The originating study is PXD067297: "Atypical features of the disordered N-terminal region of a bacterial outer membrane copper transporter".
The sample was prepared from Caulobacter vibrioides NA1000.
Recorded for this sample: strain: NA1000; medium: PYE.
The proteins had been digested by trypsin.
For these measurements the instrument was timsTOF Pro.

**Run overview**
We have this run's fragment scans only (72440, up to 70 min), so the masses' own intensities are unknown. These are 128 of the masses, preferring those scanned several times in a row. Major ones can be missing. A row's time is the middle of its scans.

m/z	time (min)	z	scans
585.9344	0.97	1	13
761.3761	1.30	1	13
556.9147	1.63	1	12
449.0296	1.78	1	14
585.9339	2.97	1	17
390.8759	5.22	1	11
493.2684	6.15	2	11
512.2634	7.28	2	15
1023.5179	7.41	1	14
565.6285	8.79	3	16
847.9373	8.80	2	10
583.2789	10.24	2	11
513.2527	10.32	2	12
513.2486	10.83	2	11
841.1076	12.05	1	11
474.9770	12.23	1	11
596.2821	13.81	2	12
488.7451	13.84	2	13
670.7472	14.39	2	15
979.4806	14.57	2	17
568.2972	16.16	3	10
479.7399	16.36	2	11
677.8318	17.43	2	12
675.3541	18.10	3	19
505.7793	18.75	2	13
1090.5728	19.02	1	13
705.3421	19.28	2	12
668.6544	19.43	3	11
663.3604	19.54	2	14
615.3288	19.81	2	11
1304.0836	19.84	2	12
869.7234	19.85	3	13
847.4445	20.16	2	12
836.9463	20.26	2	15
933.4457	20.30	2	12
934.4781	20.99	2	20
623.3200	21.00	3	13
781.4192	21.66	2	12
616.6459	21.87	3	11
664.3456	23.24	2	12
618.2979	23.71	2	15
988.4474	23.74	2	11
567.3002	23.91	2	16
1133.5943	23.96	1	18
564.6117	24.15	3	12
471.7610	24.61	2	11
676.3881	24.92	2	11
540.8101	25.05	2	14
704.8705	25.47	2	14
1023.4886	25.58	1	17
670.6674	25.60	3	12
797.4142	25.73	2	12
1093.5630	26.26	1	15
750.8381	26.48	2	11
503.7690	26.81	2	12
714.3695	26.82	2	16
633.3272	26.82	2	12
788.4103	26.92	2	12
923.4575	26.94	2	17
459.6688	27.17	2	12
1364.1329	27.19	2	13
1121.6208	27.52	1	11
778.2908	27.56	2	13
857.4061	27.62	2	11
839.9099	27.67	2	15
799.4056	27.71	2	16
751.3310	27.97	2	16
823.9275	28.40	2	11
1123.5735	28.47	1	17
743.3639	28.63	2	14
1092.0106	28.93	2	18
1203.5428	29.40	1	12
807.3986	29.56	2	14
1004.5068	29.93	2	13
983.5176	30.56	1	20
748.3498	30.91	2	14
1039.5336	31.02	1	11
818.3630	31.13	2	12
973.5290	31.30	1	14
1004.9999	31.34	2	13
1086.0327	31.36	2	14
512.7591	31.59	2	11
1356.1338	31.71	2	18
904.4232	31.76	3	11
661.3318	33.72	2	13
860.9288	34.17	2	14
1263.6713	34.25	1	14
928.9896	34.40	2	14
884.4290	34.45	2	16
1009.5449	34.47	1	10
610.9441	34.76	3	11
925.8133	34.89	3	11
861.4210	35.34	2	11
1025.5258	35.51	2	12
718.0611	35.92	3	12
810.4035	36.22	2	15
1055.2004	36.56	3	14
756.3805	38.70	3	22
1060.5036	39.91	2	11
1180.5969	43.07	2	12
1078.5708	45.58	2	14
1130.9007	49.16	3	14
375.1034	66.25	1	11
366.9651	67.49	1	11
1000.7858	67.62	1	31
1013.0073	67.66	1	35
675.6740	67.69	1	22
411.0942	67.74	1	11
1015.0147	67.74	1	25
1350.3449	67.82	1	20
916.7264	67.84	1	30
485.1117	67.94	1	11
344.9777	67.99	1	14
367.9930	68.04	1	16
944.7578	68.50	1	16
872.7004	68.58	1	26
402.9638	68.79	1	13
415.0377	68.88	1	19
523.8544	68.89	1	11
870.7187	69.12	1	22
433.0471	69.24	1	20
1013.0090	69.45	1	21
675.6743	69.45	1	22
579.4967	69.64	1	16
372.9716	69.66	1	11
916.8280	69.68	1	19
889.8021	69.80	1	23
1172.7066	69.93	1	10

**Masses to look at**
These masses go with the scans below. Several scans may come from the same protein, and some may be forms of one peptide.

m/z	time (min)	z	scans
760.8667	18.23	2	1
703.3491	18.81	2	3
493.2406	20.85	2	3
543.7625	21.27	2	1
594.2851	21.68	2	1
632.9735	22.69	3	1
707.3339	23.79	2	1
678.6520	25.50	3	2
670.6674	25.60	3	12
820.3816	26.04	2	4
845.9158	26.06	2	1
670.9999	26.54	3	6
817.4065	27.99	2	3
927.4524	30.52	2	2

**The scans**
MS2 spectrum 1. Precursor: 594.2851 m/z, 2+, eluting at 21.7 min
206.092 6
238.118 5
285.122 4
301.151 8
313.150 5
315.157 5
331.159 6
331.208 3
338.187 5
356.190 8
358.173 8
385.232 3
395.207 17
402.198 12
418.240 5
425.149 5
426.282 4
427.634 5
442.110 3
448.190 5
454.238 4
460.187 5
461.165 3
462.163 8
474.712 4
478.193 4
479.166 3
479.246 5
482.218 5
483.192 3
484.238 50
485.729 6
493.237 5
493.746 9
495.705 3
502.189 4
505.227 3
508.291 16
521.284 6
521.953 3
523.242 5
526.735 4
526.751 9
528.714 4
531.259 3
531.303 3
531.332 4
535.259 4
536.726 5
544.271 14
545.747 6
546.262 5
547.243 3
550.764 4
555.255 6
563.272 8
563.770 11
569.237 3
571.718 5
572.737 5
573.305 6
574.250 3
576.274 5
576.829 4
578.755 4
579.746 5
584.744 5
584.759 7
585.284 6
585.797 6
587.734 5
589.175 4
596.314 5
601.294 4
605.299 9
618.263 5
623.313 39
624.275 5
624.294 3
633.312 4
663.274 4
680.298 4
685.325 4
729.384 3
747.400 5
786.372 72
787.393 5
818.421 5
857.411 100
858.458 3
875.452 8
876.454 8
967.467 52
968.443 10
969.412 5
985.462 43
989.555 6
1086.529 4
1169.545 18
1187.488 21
Match: TTQAYDLGYR
Posterior probability: 0.99
Protein: TonB-dependent receptor (CCNA_00210, A0A0H3C4Q2)
Assigned peaks: 301.151 [int(TQA)], 313.150 [b3-18], 331.159 [b3], 338.187 [y2], 395.207 [y3], 402.198 [b4], 478.193 [int(QAYD)], 484.238 [y8-18(2+)], 493.237 [y8(2+)], 508.291 [y4], 535.259 [y9-17(2+)], 547.243 [b5-18], 585.284 [precursor-18(2+)], 605.299 [y5-18], 623.313 [y5], 663.274 [b6-17], 680.298 [b6], 786.372 [y6], 857.411 [y7], 967.467 [y8-18], 968.443 [y8-17], 985.462 [y8], 1086.529 [y9]

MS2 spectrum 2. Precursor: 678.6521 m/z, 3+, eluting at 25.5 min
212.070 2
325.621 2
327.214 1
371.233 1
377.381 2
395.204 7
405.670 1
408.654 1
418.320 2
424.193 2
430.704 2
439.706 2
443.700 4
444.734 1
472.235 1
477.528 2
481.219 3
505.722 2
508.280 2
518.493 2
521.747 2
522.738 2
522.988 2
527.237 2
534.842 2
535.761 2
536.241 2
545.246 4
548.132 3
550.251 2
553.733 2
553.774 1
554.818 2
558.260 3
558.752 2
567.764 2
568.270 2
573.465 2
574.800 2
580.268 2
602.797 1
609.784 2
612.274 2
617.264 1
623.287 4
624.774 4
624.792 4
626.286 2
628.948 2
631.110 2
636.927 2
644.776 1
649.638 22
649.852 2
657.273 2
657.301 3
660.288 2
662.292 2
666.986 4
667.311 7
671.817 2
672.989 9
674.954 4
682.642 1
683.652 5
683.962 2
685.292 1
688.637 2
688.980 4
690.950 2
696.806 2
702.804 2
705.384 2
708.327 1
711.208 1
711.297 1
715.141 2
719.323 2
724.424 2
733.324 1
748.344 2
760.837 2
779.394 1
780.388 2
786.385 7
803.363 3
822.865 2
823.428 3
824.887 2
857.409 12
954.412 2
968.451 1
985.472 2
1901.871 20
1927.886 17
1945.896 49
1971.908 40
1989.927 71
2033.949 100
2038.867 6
Match: LTRPEPETTQAYDLGYR, carrying an aluminium ion in place of three protons (+23.958 Da) at an undetermined site
Posterior probability: 0.40
Alternative assignments: none of these (0.60)
Protein: TonB-dependent receptor (CCNA_00210, A0A0H3C4Q2), if the peptide is right
Assigned peaks: 371.233 [b3], 395.204 [y3], 424.193 [b7(2+)], 508.280 [y4], 580.268 [b10-18(2+)], 624.792 [b11(2+)], 672.989 [precursor-17(3+)], 719.323 [y12(2+)], 786.385 [y6], 857.409 [y7], 968.451 [y8-17], 985.472 [y8], 2033.949 [precursor]

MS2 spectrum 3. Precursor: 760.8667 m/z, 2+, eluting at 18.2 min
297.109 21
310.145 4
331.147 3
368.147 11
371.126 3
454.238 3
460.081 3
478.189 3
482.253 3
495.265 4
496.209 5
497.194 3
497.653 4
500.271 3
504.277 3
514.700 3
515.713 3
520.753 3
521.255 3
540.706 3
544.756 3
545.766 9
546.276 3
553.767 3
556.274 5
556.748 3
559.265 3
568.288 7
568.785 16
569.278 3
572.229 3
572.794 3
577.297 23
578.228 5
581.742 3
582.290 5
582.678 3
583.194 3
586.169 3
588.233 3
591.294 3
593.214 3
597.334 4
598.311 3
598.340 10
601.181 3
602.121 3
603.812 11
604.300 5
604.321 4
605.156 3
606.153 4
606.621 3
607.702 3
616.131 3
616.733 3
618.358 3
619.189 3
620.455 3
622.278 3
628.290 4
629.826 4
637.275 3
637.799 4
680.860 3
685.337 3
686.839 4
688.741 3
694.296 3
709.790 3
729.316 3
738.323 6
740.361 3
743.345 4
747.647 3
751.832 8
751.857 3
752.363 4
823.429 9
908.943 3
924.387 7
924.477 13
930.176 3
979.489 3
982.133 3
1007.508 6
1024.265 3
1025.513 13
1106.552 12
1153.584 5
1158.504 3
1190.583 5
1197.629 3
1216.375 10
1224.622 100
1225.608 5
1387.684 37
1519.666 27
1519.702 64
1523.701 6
Match: LTRPEPETTQAYD
Posterior probability: 0.99
Protein: TonB-dependent receptor (CCNA_00210, A0A0H3C4Q2)
Assigned peaks: 297.109 [y2], 368.147 [y3], 478.189 [y4-18], 496.209 [y4], 568.288 [b10-18(2+)], 568.785 [b10-17(2+)], 577.297 [b10(2+)], 597.334 [b5], 603.812 [b11-18(2+)], 604.300 [b11-17(2+)], 628.290 [int(PETTQA)], 685.337 [b12-18(2+)], 751.857 [precursor-18(2+)], 752.363 [precursor-18(2+) iso1], 823.429 [b7], 924.387 [y8], 924.477 [b8], 1007.508 [b9-18], 1025.513 [b9], 1153.584 [b10], 1224.622 [b11], 1387.684 [b12]

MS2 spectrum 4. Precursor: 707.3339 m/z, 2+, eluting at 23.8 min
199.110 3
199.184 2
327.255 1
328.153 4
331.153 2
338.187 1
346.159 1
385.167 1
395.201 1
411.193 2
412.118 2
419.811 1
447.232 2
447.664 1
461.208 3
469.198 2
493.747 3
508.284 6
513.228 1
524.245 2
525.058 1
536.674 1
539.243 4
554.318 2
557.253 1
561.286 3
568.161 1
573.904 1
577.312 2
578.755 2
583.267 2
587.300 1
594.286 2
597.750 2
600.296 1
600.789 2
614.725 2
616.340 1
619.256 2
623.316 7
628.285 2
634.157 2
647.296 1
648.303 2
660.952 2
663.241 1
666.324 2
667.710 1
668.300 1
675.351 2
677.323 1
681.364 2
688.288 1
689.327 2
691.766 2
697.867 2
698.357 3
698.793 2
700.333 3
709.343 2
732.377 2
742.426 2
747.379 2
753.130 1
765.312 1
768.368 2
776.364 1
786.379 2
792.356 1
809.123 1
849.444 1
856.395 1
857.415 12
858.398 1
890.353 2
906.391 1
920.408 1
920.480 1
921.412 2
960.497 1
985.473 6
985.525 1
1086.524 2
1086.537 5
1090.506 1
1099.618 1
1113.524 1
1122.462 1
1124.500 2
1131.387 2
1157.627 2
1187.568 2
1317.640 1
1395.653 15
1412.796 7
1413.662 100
Compared with scan 1, this peptide measures about 226.10 Da heavier. Shared peaks include that scan's y2, y3, y4, y5, y6, y7, y8 and y9. Shifted by that mass: that scan's b3 to 557.253 (b5 here), b4 to 628.285 (b6 here), b6 to 906.391 (b8 here).
Match: PETTQAYDLGYR
Posterior probability: 0.99
Protein: TonB-dependent receptor (CCNA_00210, A0A0H3C4Q2)
Assigned peaks: 199.110 [a2], 328.153 [b3], 338.187 [y2], 395.201 [y3], 411.193 [b4-18], 508.284 [y4], 539.243 [b5-18], 557.253 [b5], 594.286 [y10(2+)], 600.296 [a6], 623.316 [y5], 628.285 [b6], 768.368 [y6-18], 786.379 [y6], 857.415 [y7], 906.391 [b8], 985.473 [y8], 1086.524 [y9], 1187.568 [y10], 1413.662 [precursor]

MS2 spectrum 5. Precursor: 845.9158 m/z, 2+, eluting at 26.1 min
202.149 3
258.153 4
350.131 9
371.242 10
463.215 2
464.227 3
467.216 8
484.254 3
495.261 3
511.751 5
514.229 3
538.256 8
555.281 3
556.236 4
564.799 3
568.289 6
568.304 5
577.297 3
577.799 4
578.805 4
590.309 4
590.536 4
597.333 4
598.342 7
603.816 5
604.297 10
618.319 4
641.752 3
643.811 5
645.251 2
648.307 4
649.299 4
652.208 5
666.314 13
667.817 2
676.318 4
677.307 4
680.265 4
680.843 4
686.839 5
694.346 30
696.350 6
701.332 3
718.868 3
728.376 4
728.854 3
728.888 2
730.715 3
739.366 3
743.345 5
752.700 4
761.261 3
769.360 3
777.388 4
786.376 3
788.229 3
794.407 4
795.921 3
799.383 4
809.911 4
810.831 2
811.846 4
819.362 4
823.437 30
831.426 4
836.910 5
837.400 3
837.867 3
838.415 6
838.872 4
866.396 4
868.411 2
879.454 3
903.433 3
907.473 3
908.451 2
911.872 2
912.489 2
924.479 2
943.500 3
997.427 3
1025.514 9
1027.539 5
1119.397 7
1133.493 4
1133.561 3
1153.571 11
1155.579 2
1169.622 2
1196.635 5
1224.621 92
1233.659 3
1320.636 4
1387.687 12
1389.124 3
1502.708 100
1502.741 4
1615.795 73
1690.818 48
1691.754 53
Compared with scan 3, this peptide measures about 170.10 Da heavier. Shared peaks include that scan's b5, b7, b8, b9, b10, b10(2+), b11 and b12. Shifted by that mass: scan 3's y2 to 467.216 (y4 here), y3 to 538.256 (y5 here), y4 to 666.314 (y6 here).
Match: LTRPEPETTQAYDLG
Posterior probability: 0.99
Protein: TonB-dependent receptor (CCNA_00210, A0A0H3C4Q2)
Assigned peaks: 371.242 [b3], 467.216 [y4], 484.254 [int(TRPE)], 538.256 [y5], 568.289 [b10-18(2+)], 577.297 [b10(2+)], 577.799 [b10(2+) iso1], 597.333 [b5], 603.816 [b11-18(2+)], 604.297 [b11-17(2+)], 648.307 [y6-18], 666.314 [y6], 694.346 [b12(2+)], 743.345 [b13-17(2+)], 799.383 [b14-18(2+)], 823.437 [b7], 836.910 [precursor-18(2+)], 837.400 [precursor-17(2+)], 868.411 [y8], 924.479 [b8], 1025.514 [b9], 1153.571 [b10], 1196.635 [a11], 1224.621 [b11], 1387.687 [b12], 1502.708 [b13], 1615.795 [b14]

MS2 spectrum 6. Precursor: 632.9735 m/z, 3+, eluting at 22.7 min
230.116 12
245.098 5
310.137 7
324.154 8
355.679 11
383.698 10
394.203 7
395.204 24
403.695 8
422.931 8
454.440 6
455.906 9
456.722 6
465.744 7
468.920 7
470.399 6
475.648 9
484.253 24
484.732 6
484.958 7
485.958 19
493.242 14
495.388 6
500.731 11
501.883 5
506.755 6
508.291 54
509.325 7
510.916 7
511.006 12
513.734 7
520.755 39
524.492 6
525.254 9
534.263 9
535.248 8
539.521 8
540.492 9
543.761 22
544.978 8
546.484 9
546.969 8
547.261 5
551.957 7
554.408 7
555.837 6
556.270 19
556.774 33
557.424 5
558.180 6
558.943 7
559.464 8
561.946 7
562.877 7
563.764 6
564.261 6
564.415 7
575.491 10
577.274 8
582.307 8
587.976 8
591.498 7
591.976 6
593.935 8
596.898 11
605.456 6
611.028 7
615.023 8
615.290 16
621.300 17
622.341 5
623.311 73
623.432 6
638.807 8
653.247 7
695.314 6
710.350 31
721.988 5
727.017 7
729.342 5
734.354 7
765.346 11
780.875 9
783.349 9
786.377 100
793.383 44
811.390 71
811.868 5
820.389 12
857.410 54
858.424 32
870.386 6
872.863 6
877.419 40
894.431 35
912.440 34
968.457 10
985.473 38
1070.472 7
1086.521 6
Compared with scan 4, the neutral mass is about 483.25 Da heavier. Shared peaks include scan 4's y3, y4, y5, y6, y7, y8 and y9. Moved by the same mass: scan 4's b3 to 811.390 (b7 here).
Match: TRPEPETTQAYDLGYR
Posterior probability: 0.99
Protein: TonB-dependent receptor (CCNA_00210, A0A0H3C4Q2)
Assigned peaks: 230.116 [int(TQ)], 324.154 [int(PEP)], 355.679 [b6(2+)], 395.204 [y3], 456.722 [b8(2+)], 484.253 [b4], 484.732 [y8-17(2+)], 493.242 [y8(2+)], 508.291 [y4], 520.755 [b9(2+)], 535.248 [y9-17(2+)], 543.761 [y9(2+)], 547.261 [b10-18(2+)], 556.270 [b10(2+)], 623.311 [y5], 695.314 [b12(2+)], 710.350 [b6], 786.377 [y6], 793.383 [b7-18], 811.390 [b7], 811.868 [y14-17(2+)], 820.389 [y14(2+)], 857.410 [y7], 894.431 [b8-18], 912.440 [b8], 968.457 [y8-17], 985.473 [y8], 1086.521 [y9]

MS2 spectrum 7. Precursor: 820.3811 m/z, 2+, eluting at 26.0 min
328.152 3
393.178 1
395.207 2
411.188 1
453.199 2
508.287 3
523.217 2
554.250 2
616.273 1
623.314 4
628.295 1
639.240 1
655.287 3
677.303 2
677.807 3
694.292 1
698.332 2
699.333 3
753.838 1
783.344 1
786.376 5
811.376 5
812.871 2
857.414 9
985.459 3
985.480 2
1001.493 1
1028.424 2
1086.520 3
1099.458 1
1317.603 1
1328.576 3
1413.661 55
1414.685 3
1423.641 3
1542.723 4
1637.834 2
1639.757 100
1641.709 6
Against scan 4, the neutral mass is about 226.09 Da heavier. Shared peaks include scan 4's y3, y4, y5, y6, y7, y8 and y9. Moved by the same mass: scan 4's b3 to 554.250 (b5 here), b5 to 783.344 (b7 here), y10 to 1413.661 (y12 here).
Match: PEPETTQAYDLGYR
Posterior probability: 0.99
Protein: TonB-dependent receptor (CCNA_00210, A0A0H3C4Q2)
Assigned peaks: 328.152 [int(PET)], 395.207 [y3], 453.199 [b4], 508.287 [y4], 554.250 [b5], 623.314 [y5], 628.295 [int(PETTQA)], 655.287 [b6], 698.332 [y12-18(2+)], 783.344 [b7], 786.376 [y6], 811.376 [precursor-18(2+)], 857.414 [y7], 985.480 [y8], 1086.520 [y9], 1413.661 [y12], 1542.723 [y13], 1639.757 [precursor]

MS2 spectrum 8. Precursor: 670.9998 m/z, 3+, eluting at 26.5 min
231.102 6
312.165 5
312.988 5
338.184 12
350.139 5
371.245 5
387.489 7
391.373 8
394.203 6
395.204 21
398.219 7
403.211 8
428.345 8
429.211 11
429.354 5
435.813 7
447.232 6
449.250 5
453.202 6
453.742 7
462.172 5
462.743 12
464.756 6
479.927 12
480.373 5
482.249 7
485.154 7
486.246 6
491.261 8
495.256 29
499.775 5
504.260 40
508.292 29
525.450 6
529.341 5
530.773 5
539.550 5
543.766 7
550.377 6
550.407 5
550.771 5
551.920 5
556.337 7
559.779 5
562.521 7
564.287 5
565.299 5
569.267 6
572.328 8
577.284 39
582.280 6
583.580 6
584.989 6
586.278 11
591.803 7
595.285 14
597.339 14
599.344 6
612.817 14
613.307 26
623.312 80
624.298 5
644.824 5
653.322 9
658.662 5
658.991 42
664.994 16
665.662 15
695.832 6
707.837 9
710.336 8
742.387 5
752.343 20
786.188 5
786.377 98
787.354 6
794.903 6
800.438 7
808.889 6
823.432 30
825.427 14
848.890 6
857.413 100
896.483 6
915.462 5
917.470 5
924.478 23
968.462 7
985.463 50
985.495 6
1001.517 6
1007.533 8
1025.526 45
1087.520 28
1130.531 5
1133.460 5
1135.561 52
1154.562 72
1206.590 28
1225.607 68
Against scan 6, the neutral mass is about 114.08 Da heavier. Shared peaks include that scan's y3, y4, y5, y6 and y7. Moved by the same mass, divided by the ion's charge: that scan's b10(2+) to 613.307 (b11(2+) here), b12(2+) to 752.343 (b13(2+) here).
Match: LTRPEPETTQ[Deamidated]AYDLGYR
Posterior probability: 0.80
Alternative assignments: LTRPEPETTQAYDLGYR selected as M+1 (0.15)
Deamidation and a 13C precursor both add about 1 Da.
Protein: TonB-dependent receptor (CCNA_00210, A0A0H3C4Q2)
Assigned peaks (best match): 312.165 [y5(2+)], 338.184 [y2], 371.245 [b3], 395.204 [y3], 403.211 [b7-18(2+)], 429.211 [y7(2+)], 453.742 [b8-18(2+)], 462.743 [b8(2+)], 491.261 [y4-17], 504.260 [b9-18(2+)], 508.292 [y4], 569.267 [b10-17(2+)], 586.278 [y10-17(2+)], 597.339 [b5], 613.307 [b11(2+)], 623.312 [y5], 664.994 [precursor-18(3+)], 707.837 [y12(2+)], 752.343 [b13(2+)], 786.377 [y6], 808.889 [b14(2+)], 823.432 [b7], 857.413 [y7], 896.483 [a8], 924.478 [b8], 968.462 [y8-18], 1007.533 [b9-18], 1025.526 [b9], 1087.520 [y9], 1154.562 [b10], 1225.607 [b11]

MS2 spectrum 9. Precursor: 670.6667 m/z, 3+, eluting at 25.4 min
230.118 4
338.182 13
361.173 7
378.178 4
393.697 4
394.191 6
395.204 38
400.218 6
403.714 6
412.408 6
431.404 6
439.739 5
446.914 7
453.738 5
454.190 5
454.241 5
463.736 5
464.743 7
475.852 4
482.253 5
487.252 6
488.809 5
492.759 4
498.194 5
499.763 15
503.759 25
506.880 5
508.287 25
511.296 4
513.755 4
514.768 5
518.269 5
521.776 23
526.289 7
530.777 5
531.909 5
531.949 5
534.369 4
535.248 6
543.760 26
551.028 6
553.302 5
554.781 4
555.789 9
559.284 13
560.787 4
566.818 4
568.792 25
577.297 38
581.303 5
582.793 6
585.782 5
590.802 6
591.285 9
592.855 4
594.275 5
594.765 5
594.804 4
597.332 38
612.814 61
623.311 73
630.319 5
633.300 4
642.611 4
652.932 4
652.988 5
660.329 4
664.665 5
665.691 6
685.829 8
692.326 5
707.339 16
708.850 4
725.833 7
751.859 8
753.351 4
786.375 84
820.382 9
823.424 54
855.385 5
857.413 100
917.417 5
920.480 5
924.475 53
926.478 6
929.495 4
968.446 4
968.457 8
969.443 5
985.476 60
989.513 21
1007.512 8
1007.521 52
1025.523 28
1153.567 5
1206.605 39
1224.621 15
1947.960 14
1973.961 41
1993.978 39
Relative to scan 6, the neutral mass is about 113.08 Da heavier. Recurring here: scan 6's y3, y4, y5, y6, y7, y8, y9(2+) and y14(2+). Shifted by that mass, divided by the ion's charge: that scan's b4 to 597.332 (b5 here), b6 to 823.424 (b7 here), b7 to 924.475 (b8 here), b8 to 1025.523 (b9 here), b9(2+) to 577.297 (b10(2+) here).
Match: LTRPEPETTQAYDLGYR
Posterior probability: 0.99
Protein: TonB-dependent receptor (CCNA_00210, A0A0H3C4Q2)
Assigned peaks: 338.182 [y2], 378.178 [y3-17], 393.697 [y6(2+)], 395.204 [y3], 453.738 [b8-18(2+)], 508.287 [y4], 535.248 [y9-17(2+)], 543.760 [y9(2+)], 577.297 [b10(2+)], 585.782 [y10-17(2+)], 597.332 [b5], 612.814 [b11(2+)], 623.311 [y5], 664.665 [precursor-18(3+)], 685.829 [b12-17(2+)], 707.339 [y12(2+)], 751.859 [b13(2+)], 786.375 [y6], 820.382 [y14(2+)], 823.424 [b7], 857.413 [y7], 924.475 [b8], 968.446 [y8-17], 985.476 [y8], 1007.512 [b9-18], 1025.523 [b9], 1153.567 [b10], 1206.605 [b11-18], 1224.621 [b11]

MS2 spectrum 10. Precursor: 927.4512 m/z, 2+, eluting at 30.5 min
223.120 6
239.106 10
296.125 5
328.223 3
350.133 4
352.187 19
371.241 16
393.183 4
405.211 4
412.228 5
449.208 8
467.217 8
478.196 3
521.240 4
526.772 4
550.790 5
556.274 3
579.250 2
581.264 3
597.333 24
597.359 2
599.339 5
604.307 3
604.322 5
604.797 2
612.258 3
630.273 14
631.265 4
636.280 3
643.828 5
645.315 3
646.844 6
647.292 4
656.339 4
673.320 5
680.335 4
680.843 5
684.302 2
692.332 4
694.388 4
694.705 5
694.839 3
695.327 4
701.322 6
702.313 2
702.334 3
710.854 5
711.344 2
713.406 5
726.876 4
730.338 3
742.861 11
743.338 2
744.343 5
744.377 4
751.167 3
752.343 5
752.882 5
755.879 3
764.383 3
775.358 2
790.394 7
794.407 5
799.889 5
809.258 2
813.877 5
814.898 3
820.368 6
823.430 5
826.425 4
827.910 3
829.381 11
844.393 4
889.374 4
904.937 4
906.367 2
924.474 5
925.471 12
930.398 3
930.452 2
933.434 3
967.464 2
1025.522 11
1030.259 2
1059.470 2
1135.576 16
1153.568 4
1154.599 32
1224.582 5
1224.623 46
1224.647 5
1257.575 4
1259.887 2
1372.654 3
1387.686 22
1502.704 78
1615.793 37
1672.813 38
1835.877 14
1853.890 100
Against scan 9, the neutral mass is about 156.09 Da lighter. Recurring here: that scan's b5, b7, b8, b9, b10 and b11. Moved by the same mass: that scan's y3 to 239.106 (y2 here), y4 to 352.187 (y3 here), y5 to 467.217 (y4 here), y6 to 630.273 (y5 here), y7 to 701.322 (y6 here).
Match: LTRPEPETTQAYDLGY
Posterior probability: 0.99
Protein: TonB-dependent receptor (CCNA_00210, A0A0H3C4Q2)
Assigned peaks: 239.106 [y2], 350.133 [int(AYD)], 352.187 [y3], 371.241 [b3], 449.208 [y4-18], 467.217 [y4], 478.196 [int(QAYD)], 597.333 [b5], 604.307 [b11-17(2+)], 612.258 [y5-18], 630.273 [y5], 694.388 [b6], 701.322 [y6], 742.861 [b13-18(2+)], 743.338 [b13-17(2+)], 799.889 [b14-17(2+)], 820.368 [y14(2+)], 823.430 [b7], 827.910 [b15-18(2+)], 829.381 [y7], 924.474 [b8], 1025.522 [b9], 1135.576 [b10-18], 1153.568 [b10], 1224.623 [b11], 1257.575 [y11], 1387.686 [b12], 1502.704 [b13], 1615.793 [b14], 1672.813 [b15], 1853.890 [precursor]

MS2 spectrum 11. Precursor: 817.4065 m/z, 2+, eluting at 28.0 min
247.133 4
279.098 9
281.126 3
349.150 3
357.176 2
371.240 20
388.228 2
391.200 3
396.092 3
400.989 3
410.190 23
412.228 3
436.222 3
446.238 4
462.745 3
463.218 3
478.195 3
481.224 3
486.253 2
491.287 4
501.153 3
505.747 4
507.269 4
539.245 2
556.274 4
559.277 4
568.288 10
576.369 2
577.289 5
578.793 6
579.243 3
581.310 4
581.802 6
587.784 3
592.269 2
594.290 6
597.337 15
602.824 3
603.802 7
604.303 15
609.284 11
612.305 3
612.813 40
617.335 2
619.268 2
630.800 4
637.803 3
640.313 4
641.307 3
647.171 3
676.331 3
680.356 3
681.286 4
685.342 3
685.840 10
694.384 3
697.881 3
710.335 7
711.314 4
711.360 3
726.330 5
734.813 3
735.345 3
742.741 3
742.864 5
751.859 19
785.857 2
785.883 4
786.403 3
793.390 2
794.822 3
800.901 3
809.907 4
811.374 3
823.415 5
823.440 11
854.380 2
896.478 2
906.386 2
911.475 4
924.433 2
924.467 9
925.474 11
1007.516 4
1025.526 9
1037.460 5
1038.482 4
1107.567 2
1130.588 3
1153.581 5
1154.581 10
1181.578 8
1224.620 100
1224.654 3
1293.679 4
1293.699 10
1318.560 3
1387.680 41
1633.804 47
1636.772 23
Against scan 5, the neutral mass is about 57.02 Da lighter. The peaks in common include that scan's b5, b7, b8, b9, b10, b10(2+), b11 and b12. Moved by the same mass: scan 5's y4 to 410.190 (y3 here), y6 to 609.284 (y5 here), y8 to 811.374 (y7 here).
Match: LTRPEPETTQAYDL
Posterior probability: 0.99
Protein: TonB-dependent receptor (CCNA_00210, A0A0H3C4Q2)
Assigned peaks: 247.133 [y2], 279.098 [int(YD)], 371.240 [b3], 410.190 [y3], 462.745 [b8(2+)], 463.218 [y4-18], 478.195 [int(QAYD)], 481.224 [y4], 568.288 [b10-18(2+)], 577.289 [b10(2+)], 592.269 [y5-17], 597.337 [b5], 603.802 [b11-18(2+)], 604.303 [b11-17(2+)], 609.284 [y5], 612.813 [b11(2+)], 685.342 [b12-18(2+)], 685.840 [b12-17(2+)], 694.384 [b6], 710.335 [y6], 742.864 [b13-18(2+)], 751.859 [b13(2+)], 811.374 [y7], 823.440 [b7], 896.478 [a8], 924.467 [b8], 1007.516 [b9-18], 1025.526 [b9], 1037.460 [y9], 1153.581 [b10], 1224.620 [b11], 1387.680 [b12], 1633.804 [precursor]

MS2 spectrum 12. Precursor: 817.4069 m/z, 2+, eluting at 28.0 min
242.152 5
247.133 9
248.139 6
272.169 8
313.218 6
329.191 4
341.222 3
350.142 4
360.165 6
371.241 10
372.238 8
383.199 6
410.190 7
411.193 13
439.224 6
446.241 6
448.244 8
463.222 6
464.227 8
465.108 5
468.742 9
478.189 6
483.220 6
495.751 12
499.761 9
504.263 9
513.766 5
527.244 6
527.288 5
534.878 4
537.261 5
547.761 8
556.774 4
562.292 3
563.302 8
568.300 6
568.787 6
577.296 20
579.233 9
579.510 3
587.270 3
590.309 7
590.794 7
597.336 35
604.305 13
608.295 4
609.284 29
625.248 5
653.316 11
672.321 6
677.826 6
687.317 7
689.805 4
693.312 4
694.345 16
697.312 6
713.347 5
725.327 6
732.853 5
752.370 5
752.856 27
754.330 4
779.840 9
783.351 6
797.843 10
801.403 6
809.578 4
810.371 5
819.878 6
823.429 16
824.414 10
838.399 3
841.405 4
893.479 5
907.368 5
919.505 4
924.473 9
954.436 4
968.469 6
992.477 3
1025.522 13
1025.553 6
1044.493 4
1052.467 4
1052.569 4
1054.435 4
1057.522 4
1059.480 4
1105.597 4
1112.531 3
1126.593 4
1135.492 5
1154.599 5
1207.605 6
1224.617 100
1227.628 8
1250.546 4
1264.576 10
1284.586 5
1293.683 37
The same precursor as scan 11 and at about the same time. Shared peaks include scan 11's b7, b8, b9, b10(2+), b11, y2, y3 and y5.
Match: LTRPEPETTQAYDL
Posterior probability: 0.99
Protein: TonB-dependent receptor (CCNA_00210, A0A0H3C4Q2)
Assigned peaks: 247.133 [y2], 371.241 [b3], 410.190 [y3], 463.222 [y4-18], 478.189 [int(QAYD)], 504.263 [b9-18(2+)], 568.300 [b10-18(2+)], 568.787 [b10-17(2+)], 577.296 [b10(2+)], 597.336 [b5], 604.305 [b11-17(2+)], 609.284 [y5], 693.312 [y6-17], 694.345 [b12(2+)], 823.429 [b7], 924.473 [b8], 1025.522 [b9], 1207.605 [b11-17], 1224.617 [b11]

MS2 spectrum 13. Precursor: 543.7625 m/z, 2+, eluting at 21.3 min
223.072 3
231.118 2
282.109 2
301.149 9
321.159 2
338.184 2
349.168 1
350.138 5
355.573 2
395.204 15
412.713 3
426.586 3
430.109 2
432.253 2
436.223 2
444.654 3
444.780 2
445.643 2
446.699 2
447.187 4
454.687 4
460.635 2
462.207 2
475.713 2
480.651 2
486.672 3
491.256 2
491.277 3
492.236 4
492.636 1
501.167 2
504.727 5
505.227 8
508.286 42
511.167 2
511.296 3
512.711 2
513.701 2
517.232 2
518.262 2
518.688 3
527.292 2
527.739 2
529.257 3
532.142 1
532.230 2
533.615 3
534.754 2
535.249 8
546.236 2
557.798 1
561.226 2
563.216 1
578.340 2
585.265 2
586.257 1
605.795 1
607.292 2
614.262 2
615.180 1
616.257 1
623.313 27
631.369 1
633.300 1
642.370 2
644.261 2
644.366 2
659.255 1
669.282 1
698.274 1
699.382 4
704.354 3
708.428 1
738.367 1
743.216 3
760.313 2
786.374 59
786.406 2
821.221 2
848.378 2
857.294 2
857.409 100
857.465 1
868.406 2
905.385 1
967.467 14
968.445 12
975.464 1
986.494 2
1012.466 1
Against scan 1, the neutral mass is about 101.05 Da lighter. The peaks in common include scan 1's y2, y3, y4, y5, y6 and y7. Shifted by that mass: that scan's b4 to 301.149 (b3 here).
Match: TQAYDLGYR
Posterior probability: 0.99
Protein: TonB-dependent receptor (CCNA_00210, A0A0H3C4Q2)
Assigned peaks: 301.149 [b3], 321.159 [y2-17], 338.184 [y2], 395.204 [y3], 447.187 [b4-17], 491.256 [y4-17], 508.286 [y4], 534.754 [precursor-18(2+)], 535.249 [precursor-17(2+)], 561.226 [b5-18], 623.313 [y5], 786.374 [y6], 857.409 [y7], 967.467 [y8-18], 968.445 [y8-17]

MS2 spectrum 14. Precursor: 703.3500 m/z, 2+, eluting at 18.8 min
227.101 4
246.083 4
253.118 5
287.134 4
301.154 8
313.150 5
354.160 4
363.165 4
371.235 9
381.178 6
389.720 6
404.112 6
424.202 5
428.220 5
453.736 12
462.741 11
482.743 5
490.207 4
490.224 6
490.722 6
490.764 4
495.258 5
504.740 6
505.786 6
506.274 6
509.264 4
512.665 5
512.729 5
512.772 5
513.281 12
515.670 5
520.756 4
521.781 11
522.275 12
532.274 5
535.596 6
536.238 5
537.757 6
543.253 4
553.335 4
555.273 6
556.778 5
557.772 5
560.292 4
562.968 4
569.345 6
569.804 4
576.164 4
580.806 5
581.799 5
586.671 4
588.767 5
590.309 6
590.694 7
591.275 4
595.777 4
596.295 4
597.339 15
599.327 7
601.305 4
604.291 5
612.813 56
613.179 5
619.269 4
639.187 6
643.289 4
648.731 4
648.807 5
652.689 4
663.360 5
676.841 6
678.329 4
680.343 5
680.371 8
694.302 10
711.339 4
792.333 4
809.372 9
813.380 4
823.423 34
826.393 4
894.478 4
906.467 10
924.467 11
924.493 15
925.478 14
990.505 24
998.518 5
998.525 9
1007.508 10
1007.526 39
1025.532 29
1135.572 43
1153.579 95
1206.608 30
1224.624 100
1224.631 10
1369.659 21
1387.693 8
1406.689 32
Relative to scan 3, the neutral mass is about 115.03 Da lighter. Shared peaks include scan 3's b5, b7, b8, b9, b10 and b11. Moved by the same mass: that scan's y3 to 253.118 (y2 here), y4 to 381.178 (y3 here), y8 to 809.372 (y7 here).
Match: LTRPEPETTQAY
Posterior probability: 0.99
Protein: TonB-dependent receptor (CCNA_00210, A0A0H3C4Q2)
Assigned peaks: 227.101 [int(PE)], 253.118 [y2], 363.165 [y3-18], 371.235 [b3], 381.178 [y3], 453.736 [b8-18(2+)], 462.741 [b8(2+)], 596.295 [y10(2+)], 597.339 [b5], 604.291 [b11-17(2+)], 612.813 [b11(2+)], 694.302 [y6-18], 792.333 [y7-17], 809.372 [y7], 823.423 [b7], 906.467 [b8-18], 924.467 [b8], 1007.508 [b9-18], 1025.532 [b9], 1135.572 [b10-18], 1153.579 [b10], 1206.608 [b11-18], 1224.624 [b11]

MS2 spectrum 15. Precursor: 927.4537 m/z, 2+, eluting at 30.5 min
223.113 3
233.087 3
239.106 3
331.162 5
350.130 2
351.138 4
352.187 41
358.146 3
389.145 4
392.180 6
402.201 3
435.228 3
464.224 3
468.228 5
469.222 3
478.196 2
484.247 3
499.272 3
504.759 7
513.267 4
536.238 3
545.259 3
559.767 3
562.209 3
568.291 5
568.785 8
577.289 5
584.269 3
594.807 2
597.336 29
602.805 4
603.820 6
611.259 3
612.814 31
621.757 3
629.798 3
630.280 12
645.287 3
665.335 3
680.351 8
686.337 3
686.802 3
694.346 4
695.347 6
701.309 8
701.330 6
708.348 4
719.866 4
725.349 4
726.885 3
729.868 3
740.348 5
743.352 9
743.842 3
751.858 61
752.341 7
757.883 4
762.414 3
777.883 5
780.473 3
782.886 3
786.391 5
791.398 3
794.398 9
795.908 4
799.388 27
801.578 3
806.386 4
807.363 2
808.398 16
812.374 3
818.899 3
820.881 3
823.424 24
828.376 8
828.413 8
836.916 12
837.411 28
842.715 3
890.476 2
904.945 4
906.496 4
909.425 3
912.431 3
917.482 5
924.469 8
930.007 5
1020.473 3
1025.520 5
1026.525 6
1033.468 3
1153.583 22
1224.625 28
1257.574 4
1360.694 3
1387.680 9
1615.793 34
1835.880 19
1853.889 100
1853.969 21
The same precursor as scan 10 and at about the same time. Shared peaks include that scan's b11, b12, b14, y2, y3, y5, y6 and y11.
Match: LTRPEPETTQAYDLGY
Posterior probability: 0.99
Protein: TonB-dependent receptor (CCNA_00210, A0A0H3C4Q2)
Assigned peaks: 239.106 [y2], 331.162 [int(TTQ)], 352.187 [y3], 392.180 [int(YDL)], 402.201 [int(TTQA)], 478.196 [int(QAYD)], 484.247 [int(TRPE)], 504.759 [b9-17(2+)], 513.267 [b9(2+)], 568.291 [b10-18(2+)], 568.785 [b10-17(2+)], 577.289 [b10(2+)], 597.336 [b5], 603.820 [b11-18(2+)], 612.814 [b11(2+)], 630.280 [y5], 694.346 [b12(2+)], 701.309 [y6], 743.352 [b13-17(2+)], 751.858 [b13(2+)], 799.388 [b14-18(2+)], 808.398 [b14(2+)], 823.424 [b7], 828.413 [b15-17(2+)], 836.916 [b15(2+)], 924.469 [b8], 1025.520 [b9], 1026.525 [b9 iso1], 1153.583 [b10], 1224.625 [b11], 1257.574 [y11], 1387.680 [b12], 1615.793 [b14], 1853.889 [precursor]

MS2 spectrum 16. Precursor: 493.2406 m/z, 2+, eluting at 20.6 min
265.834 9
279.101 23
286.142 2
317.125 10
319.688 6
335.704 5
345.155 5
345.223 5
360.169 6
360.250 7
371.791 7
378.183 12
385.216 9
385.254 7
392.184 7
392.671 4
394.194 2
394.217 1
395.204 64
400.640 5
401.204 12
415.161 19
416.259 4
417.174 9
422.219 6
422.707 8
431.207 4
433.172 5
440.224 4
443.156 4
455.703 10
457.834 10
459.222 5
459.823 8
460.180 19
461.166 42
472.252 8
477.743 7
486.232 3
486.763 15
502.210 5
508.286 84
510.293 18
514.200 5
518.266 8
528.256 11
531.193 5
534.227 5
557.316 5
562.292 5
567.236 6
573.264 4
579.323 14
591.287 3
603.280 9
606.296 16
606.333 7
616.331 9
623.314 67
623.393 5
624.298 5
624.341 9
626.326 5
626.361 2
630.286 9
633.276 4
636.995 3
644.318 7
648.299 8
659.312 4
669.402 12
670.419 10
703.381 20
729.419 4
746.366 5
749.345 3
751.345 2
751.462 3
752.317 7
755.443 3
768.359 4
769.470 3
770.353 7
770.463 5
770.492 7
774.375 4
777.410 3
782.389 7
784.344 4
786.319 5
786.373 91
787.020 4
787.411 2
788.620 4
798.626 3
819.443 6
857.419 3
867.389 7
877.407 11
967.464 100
Compared with scan 13, the neutral mass is about 101.04 Da lighter. Recurring here: that scan's y3, y4, y5, y6 and y7.
Match: QAYDLGYR
Posterior probability: 0.99
Protein: TonB-dependent receptor (CCNA_00210, A0A0H3C4Q2)
Assigned peaks: 286.142 [int(DLG)], 345.155 [b3-18], 378.183 [y3-17], 392.184 [int(YDL)], 395.204 [y3], 460.180 [b4-18], 461.166 [b4-17], 508.286 [y4], 573.264 [b5-18], 591.287 [b5], 606.296 [y5-17], 623.314 [y5], 630.286 [b6-18], 648.299 [b6], 768.359 [y6-18], 786.373 [y6], 857.419 [y7]

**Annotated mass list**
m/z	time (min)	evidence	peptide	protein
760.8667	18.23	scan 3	LTRPEPETTQAYD	TonB-dependent receptor (A0A0H3C4Q2)
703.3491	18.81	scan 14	LTRPEPETTQAY	TonB-dependent receptor (A0A0H3C4Q2)
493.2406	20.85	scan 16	QAYDLGYR	TonB-dependent receptor (A0A0H3C4Q2)
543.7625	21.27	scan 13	TQAYDLGYR	TonB-dependent receptor (A0A0H3C4Q2)
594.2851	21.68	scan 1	TTQAYDLGYR	TonB-dependent receptor (A0A0H3C4Q2)
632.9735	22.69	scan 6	TRPEPETTQAYDLGYR	TonB-dependent receptor (A0A0H3C4Q2)
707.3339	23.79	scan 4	PETTQAYDLGYR	TonB-dependent receptor (A0A0H3C4Q2)
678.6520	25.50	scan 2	LTRPEPETTQAYDLGYR with an aluminium ion in place of three protons (+23.958 Da) (unlocalised) (only a guess)	TonB-dependent receptor (A0A0H3C4Q2), if the peptide is right
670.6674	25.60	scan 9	LTRPEPETTQAYDLGYR	TonB-dependent receptor (A0A0H3C4Q2)
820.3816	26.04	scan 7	PEPETTQAYDLGYR	TonB-dependent receptor (A0A0H3C4Q2)
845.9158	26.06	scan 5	LTRPEPETTQAYDLG	TonB-dependent receptor (A0A0H3C4Q2)
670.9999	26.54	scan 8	LTRPEPETTQ[Deamidated]AYDLGYR (uncertain)	TonB-dependent receptor (A0A0H3C4Q2)
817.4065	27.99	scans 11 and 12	LTRPEPETTQAYDL	TonB-dependent receptor (A0A0H3C4Q2)
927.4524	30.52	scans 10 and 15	LTRPEPETTQAYDLGY	TonB-dependent receptor (A0A0H3C4Q2)

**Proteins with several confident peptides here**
- Scans 1, 3, 4, 5, 6, 7, 8, 9, 10, 11, 12, 13, 14, 15 and 16: 12 peptides of TonB-dependent receptor (CCNA_00210, A0A0H3C4Q2). These scans cover residues 589-605 of its 803 residues. Scan 2 may belong here too.